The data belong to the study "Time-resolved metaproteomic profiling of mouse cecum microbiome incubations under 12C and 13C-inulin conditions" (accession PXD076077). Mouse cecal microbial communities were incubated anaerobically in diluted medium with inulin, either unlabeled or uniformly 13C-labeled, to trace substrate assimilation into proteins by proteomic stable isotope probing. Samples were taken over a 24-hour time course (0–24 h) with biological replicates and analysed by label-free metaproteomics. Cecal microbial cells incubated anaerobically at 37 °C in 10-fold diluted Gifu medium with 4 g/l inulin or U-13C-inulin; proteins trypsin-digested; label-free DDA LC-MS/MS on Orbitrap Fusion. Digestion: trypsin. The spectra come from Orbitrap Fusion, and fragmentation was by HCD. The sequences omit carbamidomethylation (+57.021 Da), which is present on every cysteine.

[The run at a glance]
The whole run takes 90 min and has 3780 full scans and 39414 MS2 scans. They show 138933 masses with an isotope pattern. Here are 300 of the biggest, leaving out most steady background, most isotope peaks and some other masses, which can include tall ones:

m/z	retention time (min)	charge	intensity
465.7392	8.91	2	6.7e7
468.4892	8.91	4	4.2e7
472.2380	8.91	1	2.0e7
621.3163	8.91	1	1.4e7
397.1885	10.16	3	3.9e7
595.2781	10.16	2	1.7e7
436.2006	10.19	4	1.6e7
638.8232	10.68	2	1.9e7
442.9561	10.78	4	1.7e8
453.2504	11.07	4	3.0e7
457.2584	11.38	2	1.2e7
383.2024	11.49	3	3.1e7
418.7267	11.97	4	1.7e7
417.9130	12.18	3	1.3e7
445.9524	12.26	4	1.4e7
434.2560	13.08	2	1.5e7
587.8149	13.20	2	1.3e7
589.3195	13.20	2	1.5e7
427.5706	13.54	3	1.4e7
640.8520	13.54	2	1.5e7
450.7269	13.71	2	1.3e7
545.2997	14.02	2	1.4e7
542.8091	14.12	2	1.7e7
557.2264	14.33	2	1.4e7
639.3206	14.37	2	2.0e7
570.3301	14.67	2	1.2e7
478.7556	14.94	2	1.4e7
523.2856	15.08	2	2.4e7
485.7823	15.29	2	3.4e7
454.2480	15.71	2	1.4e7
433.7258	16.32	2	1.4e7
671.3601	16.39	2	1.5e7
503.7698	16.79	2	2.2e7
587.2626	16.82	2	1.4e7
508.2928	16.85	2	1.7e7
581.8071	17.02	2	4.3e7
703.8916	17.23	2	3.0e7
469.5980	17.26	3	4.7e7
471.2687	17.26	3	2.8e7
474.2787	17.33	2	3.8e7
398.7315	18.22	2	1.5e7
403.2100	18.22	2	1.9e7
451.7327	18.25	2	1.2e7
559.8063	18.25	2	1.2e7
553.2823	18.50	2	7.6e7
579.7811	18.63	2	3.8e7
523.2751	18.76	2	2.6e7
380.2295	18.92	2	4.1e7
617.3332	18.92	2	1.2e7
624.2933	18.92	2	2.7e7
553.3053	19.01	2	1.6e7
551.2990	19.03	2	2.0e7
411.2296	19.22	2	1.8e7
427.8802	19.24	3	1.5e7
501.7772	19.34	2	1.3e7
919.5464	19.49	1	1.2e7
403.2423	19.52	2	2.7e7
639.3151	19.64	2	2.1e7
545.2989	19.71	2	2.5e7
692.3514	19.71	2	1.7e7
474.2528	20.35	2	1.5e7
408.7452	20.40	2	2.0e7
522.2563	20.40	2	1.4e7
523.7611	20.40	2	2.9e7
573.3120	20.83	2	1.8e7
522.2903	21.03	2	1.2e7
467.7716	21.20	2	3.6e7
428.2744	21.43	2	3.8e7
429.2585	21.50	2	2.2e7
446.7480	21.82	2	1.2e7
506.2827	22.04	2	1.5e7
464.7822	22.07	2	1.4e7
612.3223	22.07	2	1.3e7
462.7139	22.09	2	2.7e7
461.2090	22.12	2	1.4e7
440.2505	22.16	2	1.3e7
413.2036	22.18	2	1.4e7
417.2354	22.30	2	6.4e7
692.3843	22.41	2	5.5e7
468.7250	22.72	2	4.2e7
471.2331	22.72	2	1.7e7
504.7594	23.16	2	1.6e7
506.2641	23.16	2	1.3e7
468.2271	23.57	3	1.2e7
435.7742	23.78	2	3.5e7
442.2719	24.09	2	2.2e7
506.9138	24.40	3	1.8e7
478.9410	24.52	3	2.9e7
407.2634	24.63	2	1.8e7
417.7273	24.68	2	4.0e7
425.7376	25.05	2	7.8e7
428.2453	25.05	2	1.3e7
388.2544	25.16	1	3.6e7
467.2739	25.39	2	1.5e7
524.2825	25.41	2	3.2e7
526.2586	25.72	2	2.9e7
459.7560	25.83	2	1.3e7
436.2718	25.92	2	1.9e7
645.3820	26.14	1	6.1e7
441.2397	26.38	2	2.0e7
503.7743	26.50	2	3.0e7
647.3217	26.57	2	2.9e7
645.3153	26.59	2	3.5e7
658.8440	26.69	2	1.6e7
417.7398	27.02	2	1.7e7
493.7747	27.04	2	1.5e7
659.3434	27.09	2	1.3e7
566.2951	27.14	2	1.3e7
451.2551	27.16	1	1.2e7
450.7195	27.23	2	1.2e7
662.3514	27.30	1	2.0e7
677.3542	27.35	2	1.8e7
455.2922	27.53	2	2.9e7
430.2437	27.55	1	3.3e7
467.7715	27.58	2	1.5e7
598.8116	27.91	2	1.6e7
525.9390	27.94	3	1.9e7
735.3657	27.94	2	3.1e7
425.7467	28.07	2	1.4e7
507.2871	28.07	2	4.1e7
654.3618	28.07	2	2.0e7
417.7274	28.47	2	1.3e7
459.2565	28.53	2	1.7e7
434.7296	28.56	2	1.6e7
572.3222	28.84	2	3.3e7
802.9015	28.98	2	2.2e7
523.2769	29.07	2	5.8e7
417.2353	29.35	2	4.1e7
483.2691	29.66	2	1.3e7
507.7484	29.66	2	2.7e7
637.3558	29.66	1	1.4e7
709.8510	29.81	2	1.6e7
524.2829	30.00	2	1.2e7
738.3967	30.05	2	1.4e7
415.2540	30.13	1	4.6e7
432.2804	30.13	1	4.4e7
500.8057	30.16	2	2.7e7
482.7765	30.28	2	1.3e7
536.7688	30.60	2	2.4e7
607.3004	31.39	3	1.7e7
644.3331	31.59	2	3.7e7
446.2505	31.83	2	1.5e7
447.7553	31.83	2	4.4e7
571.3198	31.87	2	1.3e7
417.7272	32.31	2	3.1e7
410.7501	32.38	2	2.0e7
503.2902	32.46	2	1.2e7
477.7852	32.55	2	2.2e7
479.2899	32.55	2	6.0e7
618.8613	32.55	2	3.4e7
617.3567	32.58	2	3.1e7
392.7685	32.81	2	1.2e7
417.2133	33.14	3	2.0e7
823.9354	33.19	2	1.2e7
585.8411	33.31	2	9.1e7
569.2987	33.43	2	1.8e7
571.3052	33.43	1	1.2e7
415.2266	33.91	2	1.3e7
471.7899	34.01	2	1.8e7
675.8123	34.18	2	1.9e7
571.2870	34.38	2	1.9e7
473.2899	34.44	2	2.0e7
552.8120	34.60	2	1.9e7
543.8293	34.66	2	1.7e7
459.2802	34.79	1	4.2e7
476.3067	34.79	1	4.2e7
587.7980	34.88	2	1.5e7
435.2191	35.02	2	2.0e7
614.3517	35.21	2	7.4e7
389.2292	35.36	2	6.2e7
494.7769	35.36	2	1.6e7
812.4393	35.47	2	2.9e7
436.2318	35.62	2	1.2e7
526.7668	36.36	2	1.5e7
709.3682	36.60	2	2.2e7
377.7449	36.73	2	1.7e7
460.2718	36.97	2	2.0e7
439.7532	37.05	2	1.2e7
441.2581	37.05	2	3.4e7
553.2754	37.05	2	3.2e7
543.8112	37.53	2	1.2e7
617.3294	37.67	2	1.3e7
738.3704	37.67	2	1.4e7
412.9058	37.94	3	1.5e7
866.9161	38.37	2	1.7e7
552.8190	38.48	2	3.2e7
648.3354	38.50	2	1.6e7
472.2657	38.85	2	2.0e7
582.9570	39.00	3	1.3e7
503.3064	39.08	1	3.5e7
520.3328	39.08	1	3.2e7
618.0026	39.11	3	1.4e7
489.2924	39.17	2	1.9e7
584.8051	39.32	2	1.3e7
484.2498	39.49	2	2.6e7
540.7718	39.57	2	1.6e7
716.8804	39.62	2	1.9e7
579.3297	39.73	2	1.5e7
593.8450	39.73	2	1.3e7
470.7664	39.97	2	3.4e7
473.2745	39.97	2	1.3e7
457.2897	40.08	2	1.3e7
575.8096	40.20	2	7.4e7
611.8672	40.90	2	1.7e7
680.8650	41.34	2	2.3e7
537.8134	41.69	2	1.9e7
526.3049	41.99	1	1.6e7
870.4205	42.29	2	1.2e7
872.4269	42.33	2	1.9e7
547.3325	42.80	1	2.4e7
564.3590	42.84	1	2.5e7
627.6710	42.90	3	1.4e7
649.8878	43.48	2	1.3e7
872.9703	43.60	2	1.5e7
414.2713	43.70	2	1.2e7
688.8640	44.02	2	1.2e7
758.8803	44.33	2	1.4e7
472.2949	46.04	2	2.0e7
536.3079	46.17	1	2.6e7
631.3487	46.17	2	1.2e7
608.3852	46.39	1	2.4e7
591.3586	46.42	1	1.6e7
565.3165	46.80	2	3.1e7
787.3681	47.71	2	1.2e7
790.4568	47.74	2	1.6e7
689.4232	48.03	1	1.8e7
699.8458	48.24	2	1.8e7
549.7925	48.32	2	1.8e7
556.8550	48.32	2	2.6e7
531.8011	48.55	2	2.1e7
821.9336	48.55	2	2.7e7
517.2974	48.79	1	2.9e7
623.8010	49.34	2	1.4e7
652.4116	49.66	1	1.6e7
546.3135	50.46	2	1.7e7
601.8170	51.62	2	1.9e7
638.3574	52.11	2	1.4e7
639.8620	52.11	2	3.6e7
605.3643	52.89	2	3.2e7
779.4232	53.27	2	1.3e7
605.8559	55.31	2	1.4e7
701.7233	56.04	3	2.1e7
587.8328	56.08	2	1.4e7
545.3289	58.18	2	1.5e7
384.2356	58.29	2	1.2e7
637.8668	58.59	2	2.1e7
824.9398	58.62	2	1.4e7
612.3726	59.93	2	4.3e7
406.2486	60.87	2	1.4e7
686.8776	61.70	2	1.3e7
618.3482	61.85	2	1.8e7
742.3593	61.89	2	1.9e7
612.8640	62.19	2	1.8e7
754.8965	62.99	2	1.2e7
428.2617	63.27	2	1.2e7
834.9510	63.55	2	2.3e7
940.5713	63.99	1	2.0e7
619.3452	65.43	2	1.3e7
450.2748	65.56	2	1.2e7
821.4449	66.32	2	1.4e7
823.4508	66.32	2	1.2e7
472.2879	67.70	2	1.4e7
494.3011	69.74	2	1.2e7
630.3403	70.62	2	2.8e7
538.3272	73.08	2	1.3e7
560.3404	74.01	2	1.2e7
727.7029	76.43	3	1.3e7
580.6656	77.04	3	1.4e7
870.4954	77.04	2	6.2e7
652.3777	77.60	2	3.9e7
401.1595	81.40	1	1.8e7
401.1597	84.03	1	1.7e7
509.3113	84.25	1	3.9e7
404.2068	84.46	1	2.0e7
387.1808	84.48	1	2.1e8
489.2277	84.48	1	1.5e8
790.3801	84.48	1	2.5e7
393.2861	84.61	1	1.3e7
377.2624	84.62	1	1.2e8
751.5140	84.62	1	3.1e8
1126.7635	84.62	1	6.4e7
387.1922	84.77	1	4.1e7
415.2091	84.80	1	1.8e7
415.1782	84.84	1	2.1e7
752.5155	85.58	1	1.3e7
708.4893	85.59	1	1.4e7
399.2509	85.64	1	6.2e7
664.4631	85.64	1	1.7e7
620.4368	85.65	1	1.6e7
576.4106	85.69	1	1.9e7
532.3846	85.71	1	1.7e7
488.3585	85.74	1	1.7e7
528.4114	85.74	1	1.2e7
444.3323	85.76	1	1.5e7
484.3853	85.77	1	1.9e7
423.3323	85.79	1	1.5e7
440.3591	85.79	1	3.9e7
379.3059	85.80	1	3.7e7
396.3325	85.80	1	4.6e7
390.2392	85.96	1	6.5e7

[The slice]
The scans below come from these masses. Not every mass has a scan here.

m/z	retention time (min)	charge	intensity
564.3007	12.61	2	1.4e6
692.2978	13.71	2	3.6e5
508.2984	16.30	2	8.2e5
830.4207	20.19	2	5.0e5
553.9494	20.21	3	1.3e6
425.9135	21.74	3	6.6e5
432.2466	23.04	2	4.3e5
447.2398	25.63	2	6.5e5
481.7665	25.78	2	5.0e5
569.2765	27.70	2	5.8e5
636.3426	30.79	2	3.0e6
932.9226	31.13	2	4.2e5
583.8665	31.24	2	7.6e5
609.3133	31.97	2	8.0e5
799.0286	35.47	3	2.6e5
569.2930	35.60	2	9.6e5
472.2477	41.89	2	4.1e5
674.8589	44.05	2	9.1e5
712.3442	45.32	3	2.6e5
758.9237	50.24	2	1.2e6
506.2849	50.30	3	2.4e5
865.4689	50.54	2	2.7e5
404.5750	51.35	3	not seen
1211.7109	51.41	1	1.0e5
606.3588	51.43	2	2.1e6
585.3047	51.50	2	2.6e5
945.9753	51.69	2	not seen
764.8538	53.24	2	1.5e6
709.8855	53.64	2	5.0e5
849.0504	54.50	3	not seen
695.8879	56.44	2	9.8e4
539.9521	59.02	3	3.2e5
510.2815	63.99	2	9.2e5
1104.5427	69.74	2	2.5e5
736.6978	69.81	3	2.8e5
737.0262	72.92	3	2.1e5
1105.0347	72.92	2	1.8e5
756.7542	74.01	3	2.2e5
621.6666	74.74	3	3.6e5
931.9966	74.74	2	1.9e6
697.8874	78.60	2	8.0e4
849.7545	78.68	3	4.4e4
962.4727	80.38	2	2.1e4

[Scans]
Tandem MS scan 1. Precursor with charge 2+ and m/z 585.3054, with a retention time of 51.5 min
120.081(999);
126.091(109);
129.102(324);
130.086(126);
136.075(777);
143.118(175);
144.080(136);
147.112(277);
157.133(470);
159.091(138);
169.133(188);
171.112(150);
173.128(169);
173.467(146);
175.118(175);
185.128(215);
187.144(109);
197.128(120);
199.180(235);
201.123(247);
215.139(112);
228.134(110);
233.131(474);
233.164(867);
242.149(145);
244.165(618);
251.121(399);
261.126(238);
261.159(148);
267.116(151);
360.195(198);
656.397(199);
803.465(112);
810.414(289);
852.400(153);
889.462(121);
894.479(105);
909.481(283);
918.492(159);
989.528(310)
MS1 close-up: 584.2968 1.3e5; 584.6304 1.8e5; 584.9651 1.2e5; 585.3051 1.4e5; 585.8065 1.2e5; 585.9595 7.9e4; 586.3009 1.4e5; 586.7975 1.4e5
Top candidate: M[Oxidation]LVSYNWLK
Estimated confidence: high
Lower-ranked matches: none found
Ion assignments:
* 129.10 = y1-18
* 130.09 = y1-17
* 136.08 = imm. Y
* 147.11 = y1
* 159.09 = imm. W
* 197.13 = b2-64
* 233.13 = a2
* 261.13 = b2
* 360.20 = b3
* 810.41 = y6
* 909.48 = y7

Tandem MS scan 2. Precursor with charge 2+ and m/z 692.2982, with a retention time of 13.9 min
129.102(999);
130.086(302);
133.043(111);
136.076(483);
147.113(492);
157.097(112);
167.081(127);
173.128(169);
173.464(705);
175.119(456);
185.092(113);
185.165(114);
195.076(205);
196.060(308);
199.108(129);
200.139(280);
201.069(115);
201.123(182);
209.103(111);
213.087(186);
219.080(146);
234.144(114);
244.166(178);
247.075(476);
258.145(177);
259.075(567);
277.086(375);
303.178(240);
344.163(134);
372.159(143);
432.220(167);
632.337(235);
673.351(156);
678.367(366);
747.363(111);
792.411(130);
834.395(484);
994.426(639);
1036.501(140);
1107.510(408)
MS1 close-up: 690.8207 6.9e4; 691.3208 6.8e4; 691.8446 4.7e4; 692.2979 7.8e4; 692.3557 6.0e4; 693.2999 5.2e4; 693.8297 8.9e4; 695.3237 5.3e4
Top candidate: EM[Oxidation]ICSDTVEQR
Estimated confidence: very high
Lower-ranked matches: none found
Ion assignments:
* 133.04 = imm. C(cam)
* 175.12 = y1
* 213.09 = b2-64
* 259.08 = b2-18
* 277.09 = b2
* 303.18 = y2
* 372.16 = b3-18
* 432.22 = y3
* 632.34 = y5
* 747.36 = y6
* 834.40 = y7
* 994.43 = y8
* 1107.51 = y9

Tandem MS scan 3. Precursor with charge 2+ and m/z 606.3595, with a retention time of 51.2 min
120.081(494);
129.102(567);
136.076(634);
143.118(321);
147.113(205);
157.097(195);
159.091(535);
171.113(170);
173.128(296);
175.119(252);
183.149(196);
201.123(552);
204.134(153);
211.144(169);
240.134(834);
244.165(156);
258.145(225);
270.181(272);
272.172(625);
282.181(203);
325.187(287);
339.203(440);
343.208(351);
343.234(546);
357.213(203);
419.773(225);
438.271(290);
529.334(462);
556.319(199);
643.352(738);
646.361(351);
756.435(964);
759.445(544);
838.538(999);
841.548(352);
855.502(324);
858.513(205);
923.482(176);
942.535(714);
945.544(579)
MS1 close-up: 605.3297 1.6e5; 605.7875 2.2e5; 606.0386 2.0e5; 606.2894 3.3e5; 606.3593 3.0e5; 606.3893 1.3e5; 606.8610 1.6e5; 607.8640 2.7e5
Top candidate: GVISVLSNVAPR
Estimated confidence: very high
Lower-ranked matches: none found
Ion assignments:
* 129.10 = a2
* 157.10 = b2
* 175.12 = y1
* 270.18 = b3
* 272.17 = y2
* 339.20 = b4-18
* 343.21 = y3
* 357.21 = b4
* 438.27 = b5-18
* 556.32 = y5
* 643.35 = y6
* 756.44 = y7
* 855.50 = y8
* 942.54 = y9

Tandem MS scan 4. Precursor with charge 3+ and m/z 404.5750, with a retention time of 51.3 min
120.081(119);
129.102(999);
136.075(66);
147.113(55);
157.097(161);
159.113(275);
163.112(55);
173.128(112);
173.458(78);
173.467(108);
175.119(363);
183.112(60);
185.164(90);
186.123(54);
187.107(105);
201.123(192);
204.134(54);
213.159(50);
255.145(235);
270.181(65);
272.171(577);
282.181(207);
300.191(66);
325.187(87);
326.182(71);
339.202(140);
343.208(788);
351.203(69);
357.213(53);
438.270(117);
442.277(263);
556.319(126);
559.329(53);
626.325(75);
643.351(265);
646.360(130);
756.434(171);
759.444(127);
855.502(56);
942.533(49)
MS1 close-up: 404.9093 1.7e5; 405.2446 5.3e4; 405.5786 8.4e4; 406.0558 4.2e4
The same neutral mass as scan 3, at another charge and at about the same time. The peaks in common include that scan's y1, y2, y3, y5, y6, y7, y8 and y9.
Top candidate: GVISVLSNVAPR
Estimated confidence: very high
Lower-ranked matches: none found
Ion assignments:
* 129.10 = a2
* 157.10 = b2
* 159.11 = int SV-28
* 173.13 = int IS-28
* 175.12 = y1
* 183.11 = int IS-18
* 185.16 = int VI-28
* 187.11 = int SV
* 201.12 = int IS
* 213.16 = int VI
* 255.15 = y2-17
* 270.18 = b3
* 272.17 = y2
* 282.18 = int VIS-18
* 300.19 = int VIS
* 326.18 = y3-17
* 339.20 = b4-18
* 343.21 = y3
* 357.21 = b4
* 438.27 = b5-18
* 442.28 = y4
* 556.32 = y5
* 626.33 = y6-17
* 643.35 = y6
* 756.43 = y7
* 855.50 = y8
* 942.53 = y9

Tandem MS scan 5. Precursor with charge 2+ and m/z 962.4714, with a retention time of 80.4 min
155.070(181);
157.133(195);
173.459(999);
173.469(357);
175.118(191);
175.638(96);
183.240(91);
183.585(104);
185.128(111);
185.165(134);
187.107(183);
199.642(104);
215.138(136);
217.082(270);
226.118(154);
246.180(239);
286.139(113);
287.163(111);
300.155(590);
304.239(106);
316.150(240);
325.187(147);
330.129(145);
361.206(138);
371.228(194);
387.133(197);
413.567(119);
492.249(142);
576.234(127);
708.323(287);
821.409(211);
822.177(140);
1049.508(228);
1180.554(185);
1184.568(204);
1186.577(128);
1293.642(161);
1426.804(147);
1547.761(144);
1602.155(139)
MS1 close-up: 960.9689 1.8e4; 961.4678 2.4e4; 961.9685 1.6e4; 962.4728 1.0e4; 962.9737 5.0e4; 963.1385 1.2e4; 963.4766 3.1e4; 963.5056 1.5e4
Top candidate: IADVDNLMDLLSEMDVK as its M+3 isotope
Estimated confidence: very high
Lower-ranked matches: none found
Ion assignments:
* 157.13 = a2
* 185.13 = b2
* 246.18 = y2
* 286.14 = int ADV
* 300.16 = b3
* 330.13 = int DVD
* 361.21 = y3
* 492.25 = y4
* 708.32 = y6
* 821.41 = y7
* 1049.51 = y9
* 1180.55 = y10
* 1293.64 = y11

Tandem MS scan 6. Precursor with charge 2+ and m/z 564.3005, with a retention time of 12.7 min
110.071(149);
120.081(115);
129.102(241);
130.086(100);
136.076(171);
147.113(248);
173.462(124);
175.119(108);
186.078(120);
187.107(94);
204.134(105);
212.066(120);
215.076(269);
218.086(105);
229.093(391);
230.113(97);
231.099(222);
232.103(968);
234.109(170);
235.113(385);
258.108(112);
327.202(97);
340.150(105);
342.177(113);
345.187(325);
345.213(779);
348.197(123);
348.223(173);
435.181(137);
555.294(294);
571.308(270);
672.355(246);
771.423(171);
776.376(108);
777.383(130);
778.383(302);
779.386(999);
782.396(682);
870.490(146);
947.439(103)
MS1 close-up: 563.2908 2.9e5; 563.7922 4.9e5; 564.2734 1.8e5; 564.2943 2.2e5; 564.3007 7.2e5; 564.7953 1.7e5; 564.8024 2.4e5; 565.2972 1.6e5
Top candidate: QEVVTPEPTK
Estimated confidence: very high
Lower-ranked matches: none found
Ion assignments:
* 129.10 = y1-18
* 130.09 = y1-17
* 147.11 = y1
* 230.11 = a2
* 258.11 = b2
* 327.20 = y3-18
* 340.15 = b3-17
* 345.21 = y3
* 555.29 = precursor-18^2+
* 571.31 = y5
* 672.36 = y6
* 771.42 = y7
* 870.49 = y8

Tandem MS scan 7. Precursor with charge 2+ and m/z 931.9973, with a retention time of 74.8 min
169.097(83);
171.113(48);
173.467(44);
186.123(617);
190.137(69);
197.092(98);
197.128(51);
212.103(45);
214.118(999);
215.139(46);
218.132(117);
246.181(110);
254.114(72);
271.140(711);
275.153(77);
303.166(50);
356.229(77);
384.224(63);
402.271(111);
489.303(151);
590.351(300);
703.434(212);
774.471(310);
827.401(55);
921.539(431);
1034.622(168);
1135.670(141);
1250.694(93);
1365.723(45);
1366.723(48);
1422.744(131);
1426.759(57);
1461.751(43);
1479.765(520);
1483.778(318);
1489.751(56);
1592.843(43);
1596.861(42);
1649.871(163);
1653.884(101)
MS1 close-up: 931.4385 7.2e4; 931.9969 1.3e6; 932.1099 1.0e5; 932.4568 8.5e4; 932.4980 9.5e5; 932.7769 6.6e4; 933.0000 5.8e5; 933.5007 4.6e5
Top candidate: NVGIGGDDTLFALTSGVVK
Estimated confidence: very high
Lower-ranked matches: none found
Ion assignments:
* 171.11 = int GI
* 186.12 = a2
* 197.09 = b2-17
* 197.13 = int TL-18
* 214.12 = b2
* 215.14 = int TL
* 246.18 = y2
* 254.11 = b3-17
* 271.14 = b3
* 356.23 = a4
* 384.22 = b4
* 402.27 = y4
* 489.30 = y5
* 590.35 = y6
* 703.43 = y7
* 774.47 = y8
* 921.54 = y9
* 1034.62 = y10
* 1135.67 = y11
* 1250.69 = y12
* 1365.72 = y13
* 1366.72 = y13 iso1
* 1422.74 = y14
* 1479.77 = y15
* 1592.84 = y16
* 1649.87 = y17

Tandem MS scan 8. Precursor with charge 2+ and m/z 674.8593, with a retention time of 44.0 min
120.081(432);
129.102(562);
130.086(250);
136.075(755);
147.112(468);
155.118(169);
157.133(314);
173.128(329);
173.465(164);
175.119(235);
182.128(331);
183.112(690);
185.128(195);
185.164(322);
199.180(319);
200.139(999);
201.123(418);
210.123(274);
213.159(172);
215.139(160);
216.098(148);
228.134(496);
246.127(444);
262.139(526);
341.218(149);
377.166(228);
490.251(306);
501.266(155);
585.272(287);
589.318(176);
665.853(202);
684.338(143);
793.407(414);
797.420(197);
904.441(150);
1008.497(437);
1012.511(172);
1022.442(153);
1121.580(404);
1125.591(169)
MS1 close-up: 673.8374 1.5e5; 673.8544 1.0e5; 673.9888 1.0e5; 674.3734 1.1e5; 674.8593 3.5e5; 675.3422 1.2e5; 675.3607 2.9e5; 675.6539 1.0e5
Top candidate: QVLSQGFVLDDK
Estimated confidence: very high
Lower-ranked matches: none found
Ion assignments:
* 120.08 = imm. F
* 129.10 = y1-18
* 130.09 = y1-17
* 147.11 = y1
* 173.13 = int LS-28
* 183.11 = int LS-18
* 185.16 = int VL-28
* 200.14 = a2
* 201.12 = int LS
* 210.12 = b2-18
* 213.16 = int VL
* 216.10 = int SQ
* 228.13 = b2
* 262.14 = y2
* 341.22 = b3
* 377.17 = y3
* 490.25 = y4
* 589.32 = y5
* 665.85 = precursor-18^2+
* 793.41 = y7
* 904.44 = y8-17
* 1008.50 = y9
* 1121.58 = y10

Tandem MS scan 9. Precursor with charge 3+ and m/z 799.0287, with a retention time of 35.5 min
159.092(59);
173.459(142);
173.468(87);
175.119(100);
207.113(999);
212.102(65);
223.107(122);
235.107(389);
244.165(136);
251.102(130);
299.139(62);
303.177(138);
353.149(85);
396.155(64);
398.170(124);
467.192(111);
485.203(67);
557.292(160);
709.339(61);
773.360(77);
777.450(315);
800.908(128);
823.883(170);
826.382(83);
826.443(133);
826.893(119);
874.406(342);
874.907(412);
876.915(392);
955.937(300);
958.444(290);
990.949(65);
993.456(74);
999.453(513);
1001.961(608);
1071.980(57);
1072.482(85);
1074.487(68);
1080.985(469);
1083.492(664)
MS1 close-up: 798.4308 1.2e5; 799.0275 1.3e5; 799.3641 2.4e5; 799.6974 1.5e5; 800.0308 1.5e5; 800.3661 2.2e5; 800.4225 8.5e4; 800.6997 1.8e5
Top candidate: unassigned

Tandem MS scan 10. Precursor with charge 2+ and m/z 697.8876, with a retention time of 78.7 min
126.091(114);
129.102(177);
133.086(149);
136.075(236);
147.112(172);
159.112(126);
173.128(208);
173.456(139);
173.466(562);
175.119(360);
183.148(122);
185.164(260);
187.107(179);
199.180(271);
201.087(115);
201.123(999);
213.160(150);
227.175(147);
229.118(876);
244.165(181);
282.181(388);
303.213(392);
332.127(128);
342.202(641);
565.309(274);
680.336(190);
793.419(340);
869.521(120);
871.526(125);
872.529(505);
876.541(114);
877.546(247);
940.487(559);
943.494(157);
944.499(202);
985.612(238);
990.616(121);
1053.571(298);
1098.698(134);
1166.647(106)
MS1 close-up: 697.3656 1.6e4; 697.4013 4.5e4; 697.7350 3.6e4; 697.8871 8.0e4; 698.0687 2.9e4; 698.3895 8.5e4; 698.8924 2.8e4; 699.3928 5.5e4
Top candidate: none found

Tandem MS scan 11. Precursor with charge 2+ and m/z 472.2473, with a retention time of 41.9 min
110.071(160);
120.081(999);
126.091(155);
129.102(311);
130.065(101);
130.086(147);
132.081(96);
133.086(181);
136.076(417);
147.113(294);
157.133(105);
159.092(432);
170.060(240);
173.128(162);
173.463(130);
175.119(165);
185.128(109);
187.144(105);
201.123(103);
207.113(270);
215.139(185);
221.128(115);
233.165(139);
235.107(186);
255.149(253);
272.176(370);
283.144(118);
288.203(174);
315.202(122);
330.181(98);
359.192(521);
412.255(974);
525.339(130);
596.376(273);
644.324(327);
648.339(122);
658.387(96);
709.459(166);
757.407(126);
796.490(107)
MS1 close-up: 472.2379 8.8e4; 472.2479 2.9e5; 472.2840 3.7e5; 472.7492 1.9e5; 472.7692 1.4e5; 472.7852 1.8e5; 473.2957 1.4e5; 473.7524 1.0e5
Top candidate: WLGLDPDK
Estimated confidence: very high
Lower-ranked matches: none found
Ion assignments:
* 129.10 = y1-18
* 130.09 = y1-17
* 147.11 = y1
* 159.09 = imm. W
* 272.18 = a2
* 359.19 = y3
* 644.32 = y6
* 757.41 = y7

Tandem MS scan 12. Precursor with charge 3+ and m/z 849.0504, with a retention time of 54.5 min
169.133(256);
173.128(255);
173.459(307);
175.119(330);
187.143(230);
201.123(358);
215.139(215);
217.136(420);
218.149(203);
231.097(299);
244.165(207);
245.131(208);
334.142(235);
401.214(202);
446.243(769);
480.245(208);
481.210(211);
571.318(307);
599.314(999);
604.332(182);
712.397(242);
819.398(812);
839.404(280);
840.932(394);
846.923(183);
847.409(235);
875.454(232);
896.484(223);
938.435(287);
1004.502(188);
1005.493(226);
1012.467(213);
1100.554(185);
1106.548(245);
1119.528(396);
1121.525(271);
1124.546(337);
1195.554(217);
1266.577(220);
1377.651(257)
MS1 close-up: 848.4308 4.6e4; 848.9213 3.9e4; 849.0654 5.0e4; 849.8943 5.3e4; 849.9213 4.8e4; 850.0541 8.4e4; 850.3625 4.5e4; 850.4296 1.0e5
Top candidate: EGTYHIM[Oxidation]TFVAENSEPVDEFGR as its M+1 isotope
Estimated confidence: low
Lower-ranked matches: none found
Ion assignments:
* 175.12 = y1
* 819.40 = y7
* 1195.55 = b10
* 1266.58 = b11

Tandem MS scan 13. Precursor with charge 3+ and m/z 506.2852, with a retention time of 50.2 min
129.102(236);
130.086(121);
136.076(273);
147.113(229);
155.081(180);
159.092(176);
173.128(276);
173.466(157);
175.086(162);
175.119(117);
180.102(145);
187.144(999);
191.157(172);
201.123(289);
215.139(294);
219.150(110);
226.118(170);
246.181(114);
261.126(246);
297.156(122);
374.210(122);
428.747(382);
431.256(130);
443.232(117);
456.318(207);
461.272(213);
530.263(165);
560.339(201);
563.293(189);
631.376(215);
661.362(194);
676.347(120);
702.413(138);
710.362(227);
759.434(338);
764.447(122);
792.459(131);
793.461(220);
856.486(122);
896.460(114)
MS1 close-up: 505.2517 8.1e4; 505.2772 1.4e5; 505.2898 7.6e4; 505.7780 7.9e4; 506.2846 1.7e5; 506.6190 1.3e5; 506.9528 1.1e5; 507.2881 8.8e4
Top candidate: IM[Oxidation]LSSLPGAAVSQVK
Estimated confidence: very high
Lower-ranked matches: none found
Ion assignments:
* 129.10 = y1-18
* 130.09 = y1-17
* 147.11 = y1
* 226.12 = int PGA
* 246.18 = y2
* 261.13 = b2
* 297.16 = int PGAA
* 374.21 = b3
* 428.75 = y9^2+
* 443.23 = b4-18
* 461.27 = y4
* 530.26 = b5-18
* 560.34 = y5
* 631.38 = y6
* 661.36 = b6
* 702.41 = y7
* 759.43 = y8
* 856.49 = y9

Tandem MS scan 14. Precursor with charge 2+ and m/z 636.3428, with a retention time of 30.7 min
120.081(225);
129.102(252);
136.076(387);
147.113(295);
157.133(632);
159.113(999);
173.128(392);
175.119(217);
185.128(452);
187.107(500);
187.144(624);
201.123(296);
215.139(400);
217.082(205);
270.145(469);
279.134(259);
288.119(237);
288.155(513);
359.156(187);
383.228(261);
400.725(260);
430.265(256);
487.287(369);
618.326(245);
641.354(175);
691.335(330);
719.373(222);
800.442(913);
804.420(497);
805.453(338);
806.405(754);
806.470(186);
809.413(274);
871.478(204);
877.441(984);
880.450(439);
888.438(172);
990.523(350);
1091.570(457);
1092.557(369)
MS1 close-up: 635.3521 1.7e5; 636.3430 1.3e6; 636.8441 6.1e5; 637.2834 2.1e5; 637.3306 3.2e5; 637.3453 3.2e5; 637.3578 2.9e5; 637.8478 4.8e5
Top candidate: IASEGPCILVGR
Estimated confidence: high
Lower-ranked matches: none found
Ion assignments:
* 157.13 = a2
* 175.12 = y1
* 185.13 = b2
* 871.48 = y8

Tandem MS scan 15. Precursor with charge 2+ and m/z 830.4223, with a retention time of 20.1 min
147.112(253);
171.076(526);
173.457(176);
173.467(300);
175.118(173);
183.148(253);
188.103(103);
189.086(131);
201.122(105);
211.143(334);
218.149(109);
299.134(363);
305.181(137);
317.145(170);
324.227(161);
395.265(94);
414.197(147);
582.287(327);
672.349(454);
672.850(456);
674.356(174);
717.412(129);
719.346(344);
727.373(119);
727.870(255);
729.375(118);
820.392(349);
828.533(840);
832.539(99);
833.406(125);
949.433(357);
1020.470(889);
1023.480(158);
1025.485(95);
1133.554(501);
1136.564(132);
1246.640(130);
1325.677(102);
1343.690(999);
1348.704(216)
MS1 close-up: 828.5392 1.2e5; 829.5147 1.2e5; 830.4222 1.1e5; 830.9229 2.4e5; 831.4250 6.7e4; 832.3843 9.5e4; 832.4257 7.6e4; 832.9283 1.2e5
Top candidate: STQPLLAETHGGYSAK
Estimated confidence: very high
Lower-ranked matches: none found
Ion assignments:
* 147.11 = y1
* 171.08 = b2-18
* 183.15 = int PL-28
* 189.09 = b2
* 201.12 = y2-17
* 211.14 = int PL
* 218.15 = y2
* 299.13 = b3-18
* 305.18 = y3
* 317.15 = b3
* 324.23 = int PLL
* 395.27 = int PLLA
* 414.20 = b4
* 582.29 = y6
* 672.35 = y13^2+
* 672.85 = y13^2+ iso1
* 719.35 = y7
* 727.37 = y14-18^2+
* 727.87 = y14-17^2+
* 820.39 = y8
* 949.43 = y9
* 1020.47 = y10
* 1133.55 = y11
* 1246.64 = y12
* 1325.68 = y13-18
* 1343.69 = y13

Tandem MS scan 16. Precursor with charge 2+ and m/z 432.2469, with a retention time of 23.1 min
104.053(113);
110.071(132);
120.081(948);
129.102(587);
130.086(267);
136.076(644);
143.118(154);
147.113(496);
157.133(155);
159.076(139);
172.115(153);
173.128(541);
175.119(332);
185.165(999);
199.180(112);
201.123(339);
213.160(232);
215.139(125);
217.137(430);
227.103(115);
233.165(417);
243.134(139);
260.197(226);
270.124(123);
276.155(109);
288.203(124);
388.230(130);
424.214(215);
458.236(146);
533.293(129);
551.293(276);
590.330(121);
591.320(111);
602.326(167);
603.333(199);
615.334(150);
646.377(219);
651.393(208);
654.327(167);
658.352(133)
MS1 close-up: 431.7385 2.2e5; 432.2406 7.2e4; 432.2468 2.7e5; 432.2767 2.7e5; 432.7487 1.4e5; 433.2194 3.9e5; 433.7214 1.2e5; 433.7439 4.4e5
Top candidate: TREDVLK as its M+3 isotope
Estimated confidence: low
Lower-ranked matches: TGVDVIEK as its M+3 isotope [very low]
More than one sequence is compatible with the scan.
Ion assignments, assuming the first:
* 129.10 = y1-18
* 130.09 = y1-17
* 147.11 = y1
* 260.20 = y2
* 603.33 = y5

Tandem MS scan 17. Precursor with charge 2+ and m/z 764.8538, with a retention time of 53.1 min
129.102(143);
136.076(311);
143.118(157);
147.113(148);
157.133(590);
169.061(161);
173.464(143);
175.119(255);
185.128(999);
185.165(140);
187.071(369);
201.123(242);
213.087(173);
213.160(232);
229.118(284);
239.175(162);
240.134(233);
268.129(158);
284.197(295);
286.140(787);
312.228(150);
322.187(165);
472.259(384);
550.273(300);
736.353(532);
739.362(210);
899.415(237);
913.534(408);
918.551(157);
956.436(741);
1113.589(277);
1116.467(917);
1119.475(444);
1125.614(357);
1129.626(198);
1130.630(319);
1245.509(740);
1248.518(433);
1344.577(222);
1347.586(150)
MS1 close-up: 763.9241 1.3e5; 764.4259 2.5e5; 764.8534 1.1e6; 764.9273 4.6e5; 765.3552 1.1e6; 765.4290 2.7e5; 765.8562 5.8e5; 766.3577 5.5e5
Top candidate: LAVECGYWNNFR
Estimated confidence: very high
Lower-ranked matches: none found
Ion assignments:
* 136.08 = imm. Y
* 157.13 = a2
* 175.12 = y1
* 185.13 = b2
* 201.12 = int VE-28
* 229.12 = int VE
* 284.20 = b3
* 322.19 = y2
* 550.27 = y4
* 736.35 = y5
* 899.42 = y6
* 956.44 = y7
* 1116.47 = y8
* 1245.51 = y9
* 1344.58 = y10

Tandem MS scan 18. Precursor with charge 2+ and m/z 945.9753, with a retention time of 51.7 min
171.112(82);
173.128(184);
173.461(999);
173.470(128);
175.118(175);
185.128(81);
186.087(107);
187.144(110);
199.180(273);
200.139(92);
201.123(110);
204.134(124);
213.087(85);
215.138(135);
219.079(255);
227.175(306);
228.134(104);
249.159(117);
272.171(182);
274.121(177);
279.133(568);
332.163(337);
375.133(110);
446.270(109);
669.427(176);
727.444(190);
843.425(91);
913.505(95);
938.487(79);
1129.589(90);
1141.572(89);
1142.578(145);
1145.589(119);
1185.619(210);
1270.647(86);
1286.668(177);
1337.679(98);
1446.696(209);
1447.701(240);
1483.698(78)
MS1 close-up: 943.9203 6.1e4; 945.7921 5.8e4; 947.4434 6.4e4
Top candidate: AM[Oxidation]ILCTGSQGEPLAALSR
Estimated confidence: very high
Lower-ranked matches: none found
Ion assignments:
* 175.12 = y1
* 219.08 = b2
* 332.16 = b3
* 446.27 = y4
* 727.44 = y7
* 913.51 = y9
* 1185.62 = y12
* 1286.67 = y13
* 1446.70 = y14
* 1447.70 = y14 iso1

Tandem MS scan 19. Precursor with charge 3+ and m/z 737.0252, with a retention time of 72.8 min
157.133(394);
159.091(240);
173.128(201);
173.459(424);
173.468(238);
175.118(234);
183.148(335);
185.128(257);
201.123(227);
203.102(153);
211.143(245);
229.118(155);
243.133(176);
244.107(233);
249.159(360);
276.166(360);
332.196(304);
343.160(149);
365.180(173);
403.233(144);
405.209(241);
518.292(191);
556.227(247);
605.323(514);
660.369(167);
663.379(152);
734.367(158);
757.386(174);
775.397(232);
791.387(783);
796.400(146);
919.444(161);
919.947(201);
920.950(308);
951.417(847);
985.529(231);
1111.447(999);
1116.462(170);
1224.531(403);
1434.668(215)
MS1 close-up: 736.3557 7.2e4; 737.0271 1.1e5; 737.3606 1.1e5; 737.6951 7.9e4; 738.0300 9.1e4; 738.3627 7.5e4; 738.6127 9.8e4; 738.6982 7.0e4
Top candidate: ALFAN[Deamidated]GVTPIICCGESLETR
Estimated confidence: high
Lower-ranked matches: none found
Ion assignments:
* 157.13 = a2
* 173.13 = int VT-28
* 175.12 = y1
* 183.15 = int PI-28
* 185.13 = b2
* 201.12 = int VT
* 211.14 = int PI
* 243.13 = int LE
* 276.17 = y2
* 332.20 = b3
* 343.16 = int AN[Deamidated]GV
* 403.23 = b4
* 405.21 = y3
* 518.29 = y4
* 556.23 = y9^2+
* 605.32 = y5
* 734.37 = y6
* 757.39 = b8-18
* 775.40 = b8
* 791.39 = y7
* 951.42 = y8
* 985.53 = b10
* 1111.45 = y9
* 1224.53 = y10
* 1434.67 = y12

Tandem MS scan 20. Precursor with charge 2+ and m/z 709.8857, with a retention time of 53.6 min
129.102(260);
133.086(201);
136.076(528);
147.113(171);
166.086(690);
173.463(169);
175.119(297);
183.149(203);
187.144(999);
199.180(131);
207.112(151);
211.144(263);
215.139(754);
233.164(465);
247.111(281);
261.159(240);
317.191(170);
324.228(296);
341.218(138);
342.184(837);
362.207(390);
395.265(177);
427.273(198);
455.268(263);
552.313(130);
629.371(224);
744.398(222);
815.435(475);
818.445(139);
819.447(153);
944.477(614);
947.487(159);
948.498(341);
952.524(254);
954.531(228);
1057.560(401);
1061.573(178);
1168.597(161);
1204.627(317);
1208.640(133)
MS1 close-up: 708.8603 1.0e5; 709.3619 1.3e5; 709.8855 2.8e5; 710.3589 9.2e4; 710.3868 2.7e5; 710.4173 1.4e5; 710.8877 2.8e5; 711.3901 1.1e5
Top candidate: TLFLEADNVVAAR
Estimated confidence: very high
Lower-ranked matches: none found
Ion assignments:
* 175.12 = y1
* 187.14 = a2
* 215.14 = b2
* 317.19 = y3
* 341.22 = int VVAA
* 362.21 = b3
* 629.37 = y6
* 744.40 = y7
* 815.44 = y8
* 944.48 = y9
* 1057.56 = y10
* 1204.63 = y11

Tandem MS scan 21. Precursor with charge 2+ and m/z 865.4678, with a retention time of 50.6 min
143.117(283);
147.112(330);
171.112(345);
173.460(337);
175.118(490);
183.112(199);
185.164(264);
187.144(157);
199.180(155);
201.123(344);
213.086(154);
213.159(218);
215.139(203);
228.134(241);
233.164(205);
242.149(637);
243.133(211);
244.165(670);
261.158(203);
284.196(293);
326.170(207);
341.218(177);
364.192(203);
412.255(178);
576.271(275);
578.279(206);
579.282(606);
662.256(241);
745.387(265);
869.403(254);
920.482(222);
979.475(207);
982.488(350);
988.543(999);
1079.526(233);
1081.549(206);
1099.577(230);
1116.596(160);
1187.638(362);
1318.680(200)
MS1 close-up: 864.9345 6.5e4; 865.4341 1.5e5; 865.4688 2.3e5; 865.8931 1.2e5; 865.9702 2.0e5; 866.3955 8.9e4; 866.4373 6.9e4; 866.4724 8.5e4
Top candidate: AVIQMAQPGYSVLQPK
Estimated confidence: very high
Lower-ranked matches: none found
Ion assignments:
* 143.12 = a2
* 147.11 = y1
* 171.11 = b2
* 244.17 = y2
* 284.20 = b3
* 341.22 = int VIQ
* 412.26 = b4
* 988.54 = y9
* 1099.58 = y10-17
* 1116.60 = y10
* 1187.64 = y11
* 1318.68 = y12

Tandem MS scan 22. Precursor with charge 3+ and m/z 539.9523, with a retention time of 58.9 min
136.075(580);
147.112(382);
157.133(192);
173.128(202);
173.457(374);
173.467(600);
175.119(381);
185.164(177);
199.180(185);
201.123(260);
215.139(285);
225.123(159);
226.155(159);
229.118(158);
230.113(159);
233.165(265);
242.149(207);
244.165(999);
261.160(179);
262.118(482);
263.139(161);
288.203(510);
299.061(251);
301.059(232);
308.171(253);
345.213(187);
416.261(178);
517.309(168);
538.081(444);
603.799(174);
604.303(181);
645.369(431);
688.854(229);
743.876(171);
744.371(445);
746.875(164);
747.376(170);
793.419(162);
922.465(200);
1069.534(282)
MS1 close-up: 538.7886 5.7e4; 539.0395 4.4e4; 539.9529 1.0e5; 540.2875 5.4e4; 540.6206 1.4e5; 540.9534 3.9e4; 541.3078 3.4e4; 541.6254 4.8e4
Top candidate: IQGLHFEGPFFTPK
Estimated confidence: very high
Lower-ranked matches: none found
Ion assignments:
* 147.11 = y1
* 225.12 = b2-17
* 226.16 = y2-18
* 242.15 = b2
* 244.17 = y2
* 308.17 = int GLH
* 345.21 = y3
* 603.80 = y10^2+
* 604.30 = y10^2+ iso1
* 688.85 = y12^2+
* 743.88 = y13-18^2+
* 744.37 = y13-17^2+
* 793.42 = y7
* 922.47 = y8
* 1069.53 = y9

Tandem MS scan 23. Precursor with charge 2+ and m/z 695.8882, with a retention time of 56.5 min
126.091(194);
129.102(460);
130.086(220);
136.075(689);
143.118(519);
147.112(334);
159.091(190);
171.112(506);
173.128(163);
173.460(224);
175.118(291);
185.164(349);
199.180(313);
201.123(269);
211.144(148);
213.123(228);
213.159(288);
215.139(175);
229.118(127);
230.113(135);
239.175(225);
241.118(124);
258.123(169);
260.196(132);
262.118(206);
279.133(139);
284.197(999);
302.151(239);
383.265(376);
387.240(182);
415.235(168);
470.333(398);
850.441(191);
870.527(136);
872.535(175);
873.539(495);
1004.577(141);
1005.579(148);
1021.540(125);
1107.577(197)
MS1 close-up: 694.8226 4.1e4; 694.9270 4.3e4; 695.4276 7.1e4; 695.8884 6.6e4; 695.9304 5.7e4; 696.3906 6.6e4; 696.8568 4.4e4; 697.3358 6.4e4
Top candidate: VALSGLTVAEQFR
Estimated confidence: high
Lower-ranked matches: none found
Ion assignments:
* 143.12 = a2
* 171.11 = b2
* 175.12 = y1
* 284.20 = b3
* 850.44 = y7
* 1107.58 = y10

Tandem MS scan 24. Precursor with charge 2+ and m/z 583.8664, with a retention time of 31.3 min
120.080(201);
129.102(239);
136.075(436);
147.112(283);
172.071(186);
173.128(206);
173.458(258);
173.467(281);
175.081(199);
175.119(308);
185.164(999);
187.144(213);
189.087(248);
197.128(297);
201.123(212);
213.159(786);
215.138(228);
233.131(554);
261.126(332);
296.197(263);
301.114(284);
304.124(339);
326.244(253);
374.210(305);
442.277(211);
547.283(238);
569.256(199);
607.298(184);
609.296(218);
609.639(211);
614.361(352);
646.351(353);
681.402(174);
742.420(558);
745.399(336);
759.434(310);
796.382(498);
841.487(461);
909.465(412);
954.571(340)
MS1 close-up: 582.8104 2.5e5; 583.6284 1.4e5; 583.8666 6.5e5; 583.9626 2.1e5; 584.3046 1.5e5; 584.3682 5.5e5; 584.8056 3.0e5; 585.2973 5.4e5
Top candidate: IVIVQTAPAVR
Estimated confidence: very high
Lower-ranked matches: none found
Ion assignments:
* 175.12 = y1
* 185.16 = a2
* 213.16 = b2
* 326.24 = b3
* 442.28 = y4
* 614.36 = y6
* 742.42 = y7
* 841.49 = y8
* 954.57 = y9

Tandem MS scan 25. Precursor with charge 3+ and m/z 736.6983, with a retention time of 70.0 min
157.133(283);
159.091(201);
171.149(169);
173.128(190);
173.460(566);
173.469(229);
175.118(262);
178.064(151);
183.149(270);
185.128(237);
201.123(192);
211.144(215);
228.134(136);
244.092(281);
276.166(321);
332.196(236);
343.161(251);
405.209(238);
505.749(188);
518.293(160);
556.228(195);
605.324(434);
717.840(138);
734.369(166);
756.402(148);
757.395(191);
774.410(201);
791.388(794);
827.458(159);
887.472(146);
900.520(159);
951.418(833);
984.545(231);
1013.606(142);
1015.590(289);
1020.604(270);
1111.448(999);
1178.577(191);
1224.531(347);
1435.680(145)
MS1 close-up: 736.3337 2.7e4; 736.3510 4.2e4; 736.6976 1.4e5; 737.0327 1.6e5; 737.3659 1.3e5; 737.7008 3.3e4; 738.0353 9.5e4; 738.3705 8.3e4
Against scan 19, this peptide measures about 0.98 Da lighter. Recurring here: that scan's y4, y5, y6, y7, y8, y9, y9^2+ and y10. Moved by the same mass: scan 19's b8 to 774.41, b10 to 984.55.
Top candidate: ALFANGVTPIICCGESLETR
Estimated confidence: very high
Lower-ranked matches: none found
Ion assignments:
* 157.13 = a2
* 173.13 = int VT-28
* 175.12 = y1
* 183.15 = int PI-28
* 185.13 = b2
* 201.12 = int VT
* 211.14 = int PI
* 276.17 = y2
* 332.20 = b3
* 405.21 = y3
* 518.29 = y4
* 556.23 = y9^2+
* 605.32 = y5
* 717.84 = y12^2+
* 734.37 = y6
* 756.40 = b8-18
* 774.41 = b8
* 791.39 = y7
* 951.42 = y8
* 984.55 = b10
* 1111.45 = y9
* 1224.53 = y10

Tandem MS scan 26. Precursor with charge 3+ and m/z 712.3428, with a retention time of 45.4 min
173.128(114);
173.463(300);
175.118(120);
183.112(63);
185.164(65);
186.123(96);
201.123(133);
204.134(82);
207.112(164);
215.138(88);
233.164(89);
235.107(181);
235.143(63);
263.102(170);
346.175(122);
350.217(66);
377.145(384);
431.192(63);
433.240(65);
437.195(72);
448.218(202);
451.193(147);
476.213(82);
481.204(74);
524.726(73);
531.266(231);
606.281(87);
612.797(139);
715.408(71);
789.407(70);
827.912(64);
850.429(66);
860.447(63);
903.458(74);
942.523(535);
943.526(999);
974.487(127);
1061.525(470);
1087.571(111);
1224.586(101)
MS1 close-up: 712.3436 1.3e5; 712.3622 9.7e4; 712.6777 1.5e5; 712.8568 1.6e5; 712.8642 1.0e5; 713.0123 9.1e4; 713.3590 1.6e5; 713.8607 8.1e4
Top candidate: none found

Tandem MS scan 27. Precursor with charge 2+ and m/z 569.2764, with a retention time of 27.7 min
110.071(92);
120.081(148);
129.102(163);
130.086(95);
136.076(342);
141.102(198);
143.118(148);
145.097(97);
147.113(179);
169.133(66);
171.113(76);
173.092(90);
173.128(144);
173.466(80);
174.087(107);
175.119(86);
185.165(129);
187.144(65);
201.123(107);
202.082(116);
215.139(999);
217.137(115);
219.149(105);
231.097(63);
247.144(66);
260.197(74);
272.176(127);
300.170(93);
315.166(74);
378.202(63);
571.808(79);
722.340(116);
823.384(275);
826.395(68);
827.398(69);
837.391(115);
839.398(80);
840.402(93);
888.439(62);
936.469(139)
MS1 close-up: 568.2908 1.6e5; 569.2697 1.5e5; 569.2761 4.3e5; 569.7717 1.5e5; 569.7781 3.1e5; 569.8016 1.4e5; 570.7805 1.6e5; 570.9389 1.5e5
Top candidate: NSLTSEDMLK
Estimated confidence: very high
Lower-ranked matches: none found
Ion assignments:
* 129.10 = y1-18
* 130.09 = y1-17
* 147.11 = y1
* 174.09 = a2
* 202.08 = b2
* 260.20 = y2
* 315.17 = b3
* 722.34 = y6
* 823.38 = y7
* 936.47 = y8

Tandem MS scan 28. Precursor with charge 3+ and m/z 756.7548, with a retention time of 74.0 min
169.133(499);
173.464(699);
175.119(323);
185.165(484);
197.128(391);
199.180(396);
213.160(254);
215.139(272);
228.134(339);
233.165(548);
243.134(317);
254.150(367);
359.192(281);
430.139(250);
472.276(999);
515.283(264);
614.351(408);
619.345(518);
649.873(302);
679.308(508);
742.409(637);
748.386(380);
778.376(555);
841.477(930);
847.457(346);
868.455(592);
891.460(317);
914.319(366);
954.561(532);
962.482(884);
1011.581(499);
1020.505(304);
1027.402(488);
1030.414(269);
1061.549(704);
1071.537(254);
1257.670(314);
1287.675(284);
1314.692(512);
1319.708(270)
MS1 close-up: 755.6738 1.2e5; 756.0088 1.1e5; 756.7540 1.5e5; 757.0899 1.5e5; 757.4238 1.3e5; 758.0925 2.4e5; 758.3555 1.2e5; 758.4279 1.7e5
Top candidate: SKGEIVQVIGPVVDVEFPLDK
Estimated confidence: very high
Lower-ranked matches: none found
Ion assignments:
* 169.13 = int PV-28
* 185.17 = int IV-28
* 197.13 = int PV
* 213.16 = int IV
* 215.14 = int EI-28
* 228.13 = int VQ
* 243.13 = int EI
* 254.15 = int GPV
* 472.28 = y4
* 515.28 = b5
* 614.35 = b6
* 619.35 = y5
* 742.41 = b7
* 748.39 = y6
* 841.48 = b8
* 847.46 = y7
* 954.56 = b9
* 962.48 = y8
* 1011.58 = b10
* 1061.55 = y9
* 1257.67 = y11
* 1314.69 = y12

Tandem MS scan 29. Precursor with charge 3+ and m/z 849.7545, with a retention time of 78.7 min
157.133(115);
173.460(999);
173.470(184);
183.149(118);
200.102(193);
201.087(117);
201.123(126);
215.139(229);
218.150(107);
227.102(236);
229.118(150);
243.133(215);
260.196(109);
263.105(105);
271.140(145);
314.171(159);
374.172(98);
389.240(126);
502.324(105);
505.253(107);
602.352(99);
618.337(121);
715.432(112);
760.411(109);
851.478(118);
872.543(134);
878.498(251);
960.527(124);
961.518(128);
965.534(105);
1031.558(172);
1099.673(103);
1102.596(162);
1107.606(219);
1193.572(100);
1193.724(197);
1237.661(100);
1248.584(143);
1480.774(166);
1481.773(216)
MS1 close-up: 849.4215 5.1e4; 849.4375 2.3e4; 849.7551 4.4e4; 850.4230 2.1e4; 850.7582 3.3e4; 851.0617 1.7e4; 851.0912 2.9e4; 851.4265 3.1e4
Top candidate: AQAFYEDLQPEFTQYIDQVIK as its M+1 isotope
Estimated confidence: high
Lower-ranked matches: none found
Ion assignments:
* 200.10 = b2
* 260.20 = y2
* 271.14 = b3
* 374.17 = int PEF
* 602.35 = y5
* 715.43 = y6
* 878.50 = y7
* 1107.61 = y9
* 1480.77 = y12
* 1481.77 = y12 iso1

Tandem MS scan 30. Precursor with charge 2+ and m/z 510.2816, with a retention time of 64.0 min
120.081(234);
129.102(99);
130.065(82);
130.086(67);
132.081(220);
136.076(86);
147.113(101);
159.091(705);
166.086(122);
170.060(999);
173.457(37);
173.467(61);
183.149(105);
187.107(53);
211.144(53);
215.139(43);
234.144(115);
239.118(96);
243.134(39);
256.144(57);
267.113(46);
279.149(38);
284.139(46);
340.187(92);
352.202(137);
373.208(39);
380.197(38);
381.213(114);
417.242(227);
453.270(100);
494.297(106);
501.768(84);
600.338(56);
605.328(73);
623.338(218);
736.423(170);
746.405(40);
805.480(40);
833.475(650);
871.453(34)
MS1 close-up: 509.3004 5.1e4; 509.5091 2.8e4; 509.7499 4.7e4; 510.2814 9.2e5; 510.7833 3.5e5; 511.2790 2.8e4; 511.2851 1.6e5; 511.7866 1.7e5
Top candidate: unknown

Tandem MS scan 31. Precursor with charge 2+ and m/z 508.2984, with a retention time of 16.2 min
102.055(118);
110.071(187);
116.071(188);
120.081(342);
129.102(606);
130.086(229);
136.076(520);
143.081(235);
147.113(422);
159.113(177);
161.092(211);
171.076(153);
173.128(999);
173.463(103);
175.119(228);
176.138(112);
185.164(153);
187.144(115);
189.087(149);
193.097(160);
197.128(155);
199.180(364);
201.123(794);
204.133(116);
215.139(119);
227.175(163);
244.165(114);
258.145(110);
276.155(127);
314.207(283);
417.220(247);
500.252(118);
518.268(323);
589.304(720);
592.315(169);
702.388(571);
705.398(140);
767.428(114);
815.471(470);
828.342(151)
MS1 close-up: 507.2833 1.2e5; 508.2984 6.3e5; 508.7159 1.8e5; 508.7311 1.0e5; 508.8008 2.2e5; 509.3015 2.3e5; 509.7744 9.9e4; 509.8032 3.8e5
Top candidate: TVIIATGGAGR
Estimated confidence: very high
Lower-ranked matches: none found
Ion assignments:
* 173.13 = a2
* 175.12 = y1
* 199.18 = int II-28
* 201.12 = b2
* 227.18 = int II
* 314.21 = b3
* 417.22 = y5
* 500.25 = y6-18
* 518.27 = y6
* 589.30 = y7
* 702.39 = y8
* 815.47 = y9

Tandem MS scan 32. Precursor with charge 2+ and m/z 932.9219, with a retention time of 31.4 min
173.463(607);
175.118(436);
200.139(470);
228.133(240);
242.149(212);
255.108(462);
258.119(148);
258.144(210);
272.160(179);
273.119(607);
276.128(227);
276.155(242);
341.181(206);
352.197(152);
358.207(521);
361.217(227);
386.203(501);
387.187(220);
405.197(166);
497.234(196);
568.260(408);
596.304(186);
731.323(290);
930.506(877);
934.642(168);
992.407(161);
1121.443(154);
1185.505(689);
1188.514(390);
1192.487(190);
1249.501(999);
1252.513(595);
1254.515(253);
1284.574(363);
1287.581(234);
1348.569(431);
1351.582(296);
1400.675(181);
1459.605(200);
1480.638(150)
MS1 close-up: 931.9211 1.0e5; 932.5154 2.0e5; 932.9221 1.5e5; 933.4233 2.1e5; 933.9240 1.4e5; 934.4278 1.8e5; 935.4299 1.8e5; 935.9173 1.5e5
Top candidate: GSNIEIGAENM[Oxidation]YYEEK as its M+2 isotope
Estimated confidence: high
Lower-ranked matches: none found
Ion assignments:
* 242.15 = int IGA
* 258.14 = y2-18
* 276.16 = y2
* 387.19 = y3-18
* 405.20 = y3
* 568.26 = y4
* 596.30 = b6-18
* 731.32 = y5
* 992.41 = y7
* 1121.44 = y8
* 1185.51 = y10-64
* 1192.49 = y9
* 1249.50 = y10

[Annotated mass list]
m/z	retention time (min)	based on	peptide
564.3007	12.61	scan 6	QEVVTPEPTK
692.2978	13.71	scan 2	EM[Oxidation]ICSDTVEQR
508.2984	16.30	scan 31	TVIIATGGAGR
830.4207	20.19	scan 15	STQPLLAETHGGYSAK
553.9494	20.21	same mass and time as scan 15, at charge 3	STQPLLAETHGGYSAK
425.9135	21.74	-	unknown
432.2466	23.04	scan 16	TREDVLK as its M+3 isotope (only a guess)
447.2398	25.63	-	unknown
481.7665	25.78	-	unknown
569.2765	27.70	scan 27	NSLTSEDMLK
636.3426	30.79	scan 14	IASEGPCILVGR
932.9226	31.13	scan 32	GSNIEIGAENM[Oxidation]YYEEK as its M+2 isotope
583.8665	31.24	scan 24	IVIVQTAPAVR
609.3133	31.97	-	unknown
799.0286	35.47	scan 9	unknown
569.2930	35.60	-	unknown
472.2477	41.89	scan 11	WLGLDPDK
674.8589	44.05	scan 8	QVLSQGFVLDDK
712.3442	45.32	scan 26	unknown
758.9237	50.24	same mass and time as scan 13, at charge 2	IM[Oxidation]LSSLPGAAVSQVK
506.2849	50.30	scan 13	IM[Oxidation]LSSLPGAAVSQVK
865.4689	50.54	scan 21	AVIQMAQPGYSVLQPK
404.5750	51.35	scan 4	GVISVLSNVAPR
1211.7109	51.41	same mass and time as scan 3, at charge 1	GVISVLSNVAPR
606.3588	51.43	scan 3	GVISVLSNVAPR
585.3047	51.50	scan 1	M[Oxidation]LVSYNWLK
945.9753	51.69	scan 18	AM[Oxidation]ILCTGSQGEPLAALSR
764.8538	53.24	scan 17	LAVECGYWNNFR
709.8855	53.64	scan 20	TLFLEADNVVAAR
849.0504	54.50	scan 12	EGTYHIM[Oxidation]TFVAENSEPVDEFGR as its M+1 isotope (uncertain)
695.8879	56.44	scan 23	VALSGLTVAEQFR
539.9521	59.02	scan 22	IQGLHFEGPFFTPK
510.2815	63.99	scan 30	unknown
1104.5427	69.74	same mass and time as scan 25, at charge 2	ALFANGVTPIICCGESLETR
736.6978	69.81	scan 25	ALFANGVTPIICCGESLETR
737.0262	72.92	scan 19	ALFAN[Deamidated]GVTPIICCGESLETR
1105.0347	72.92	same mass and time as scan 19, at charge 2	ALFAN[Deamidated]GVTPIICCGESLETR
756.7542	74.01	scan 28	SKGEIVQVIGPVVDVEFPLDK
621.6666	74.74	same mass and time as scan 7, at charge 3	NVGIGGDDTLFALTSGVVK
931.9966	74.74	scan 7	NVGIGGDDTLFALTSGVVK
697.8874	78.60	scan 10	unknown
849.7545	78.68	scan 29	AQAFYEDLQPEFTQYIDQVIK as its M+1 isotope
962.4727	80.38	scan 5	IADVDNLMDLLSEMDVK as its M+3 isotope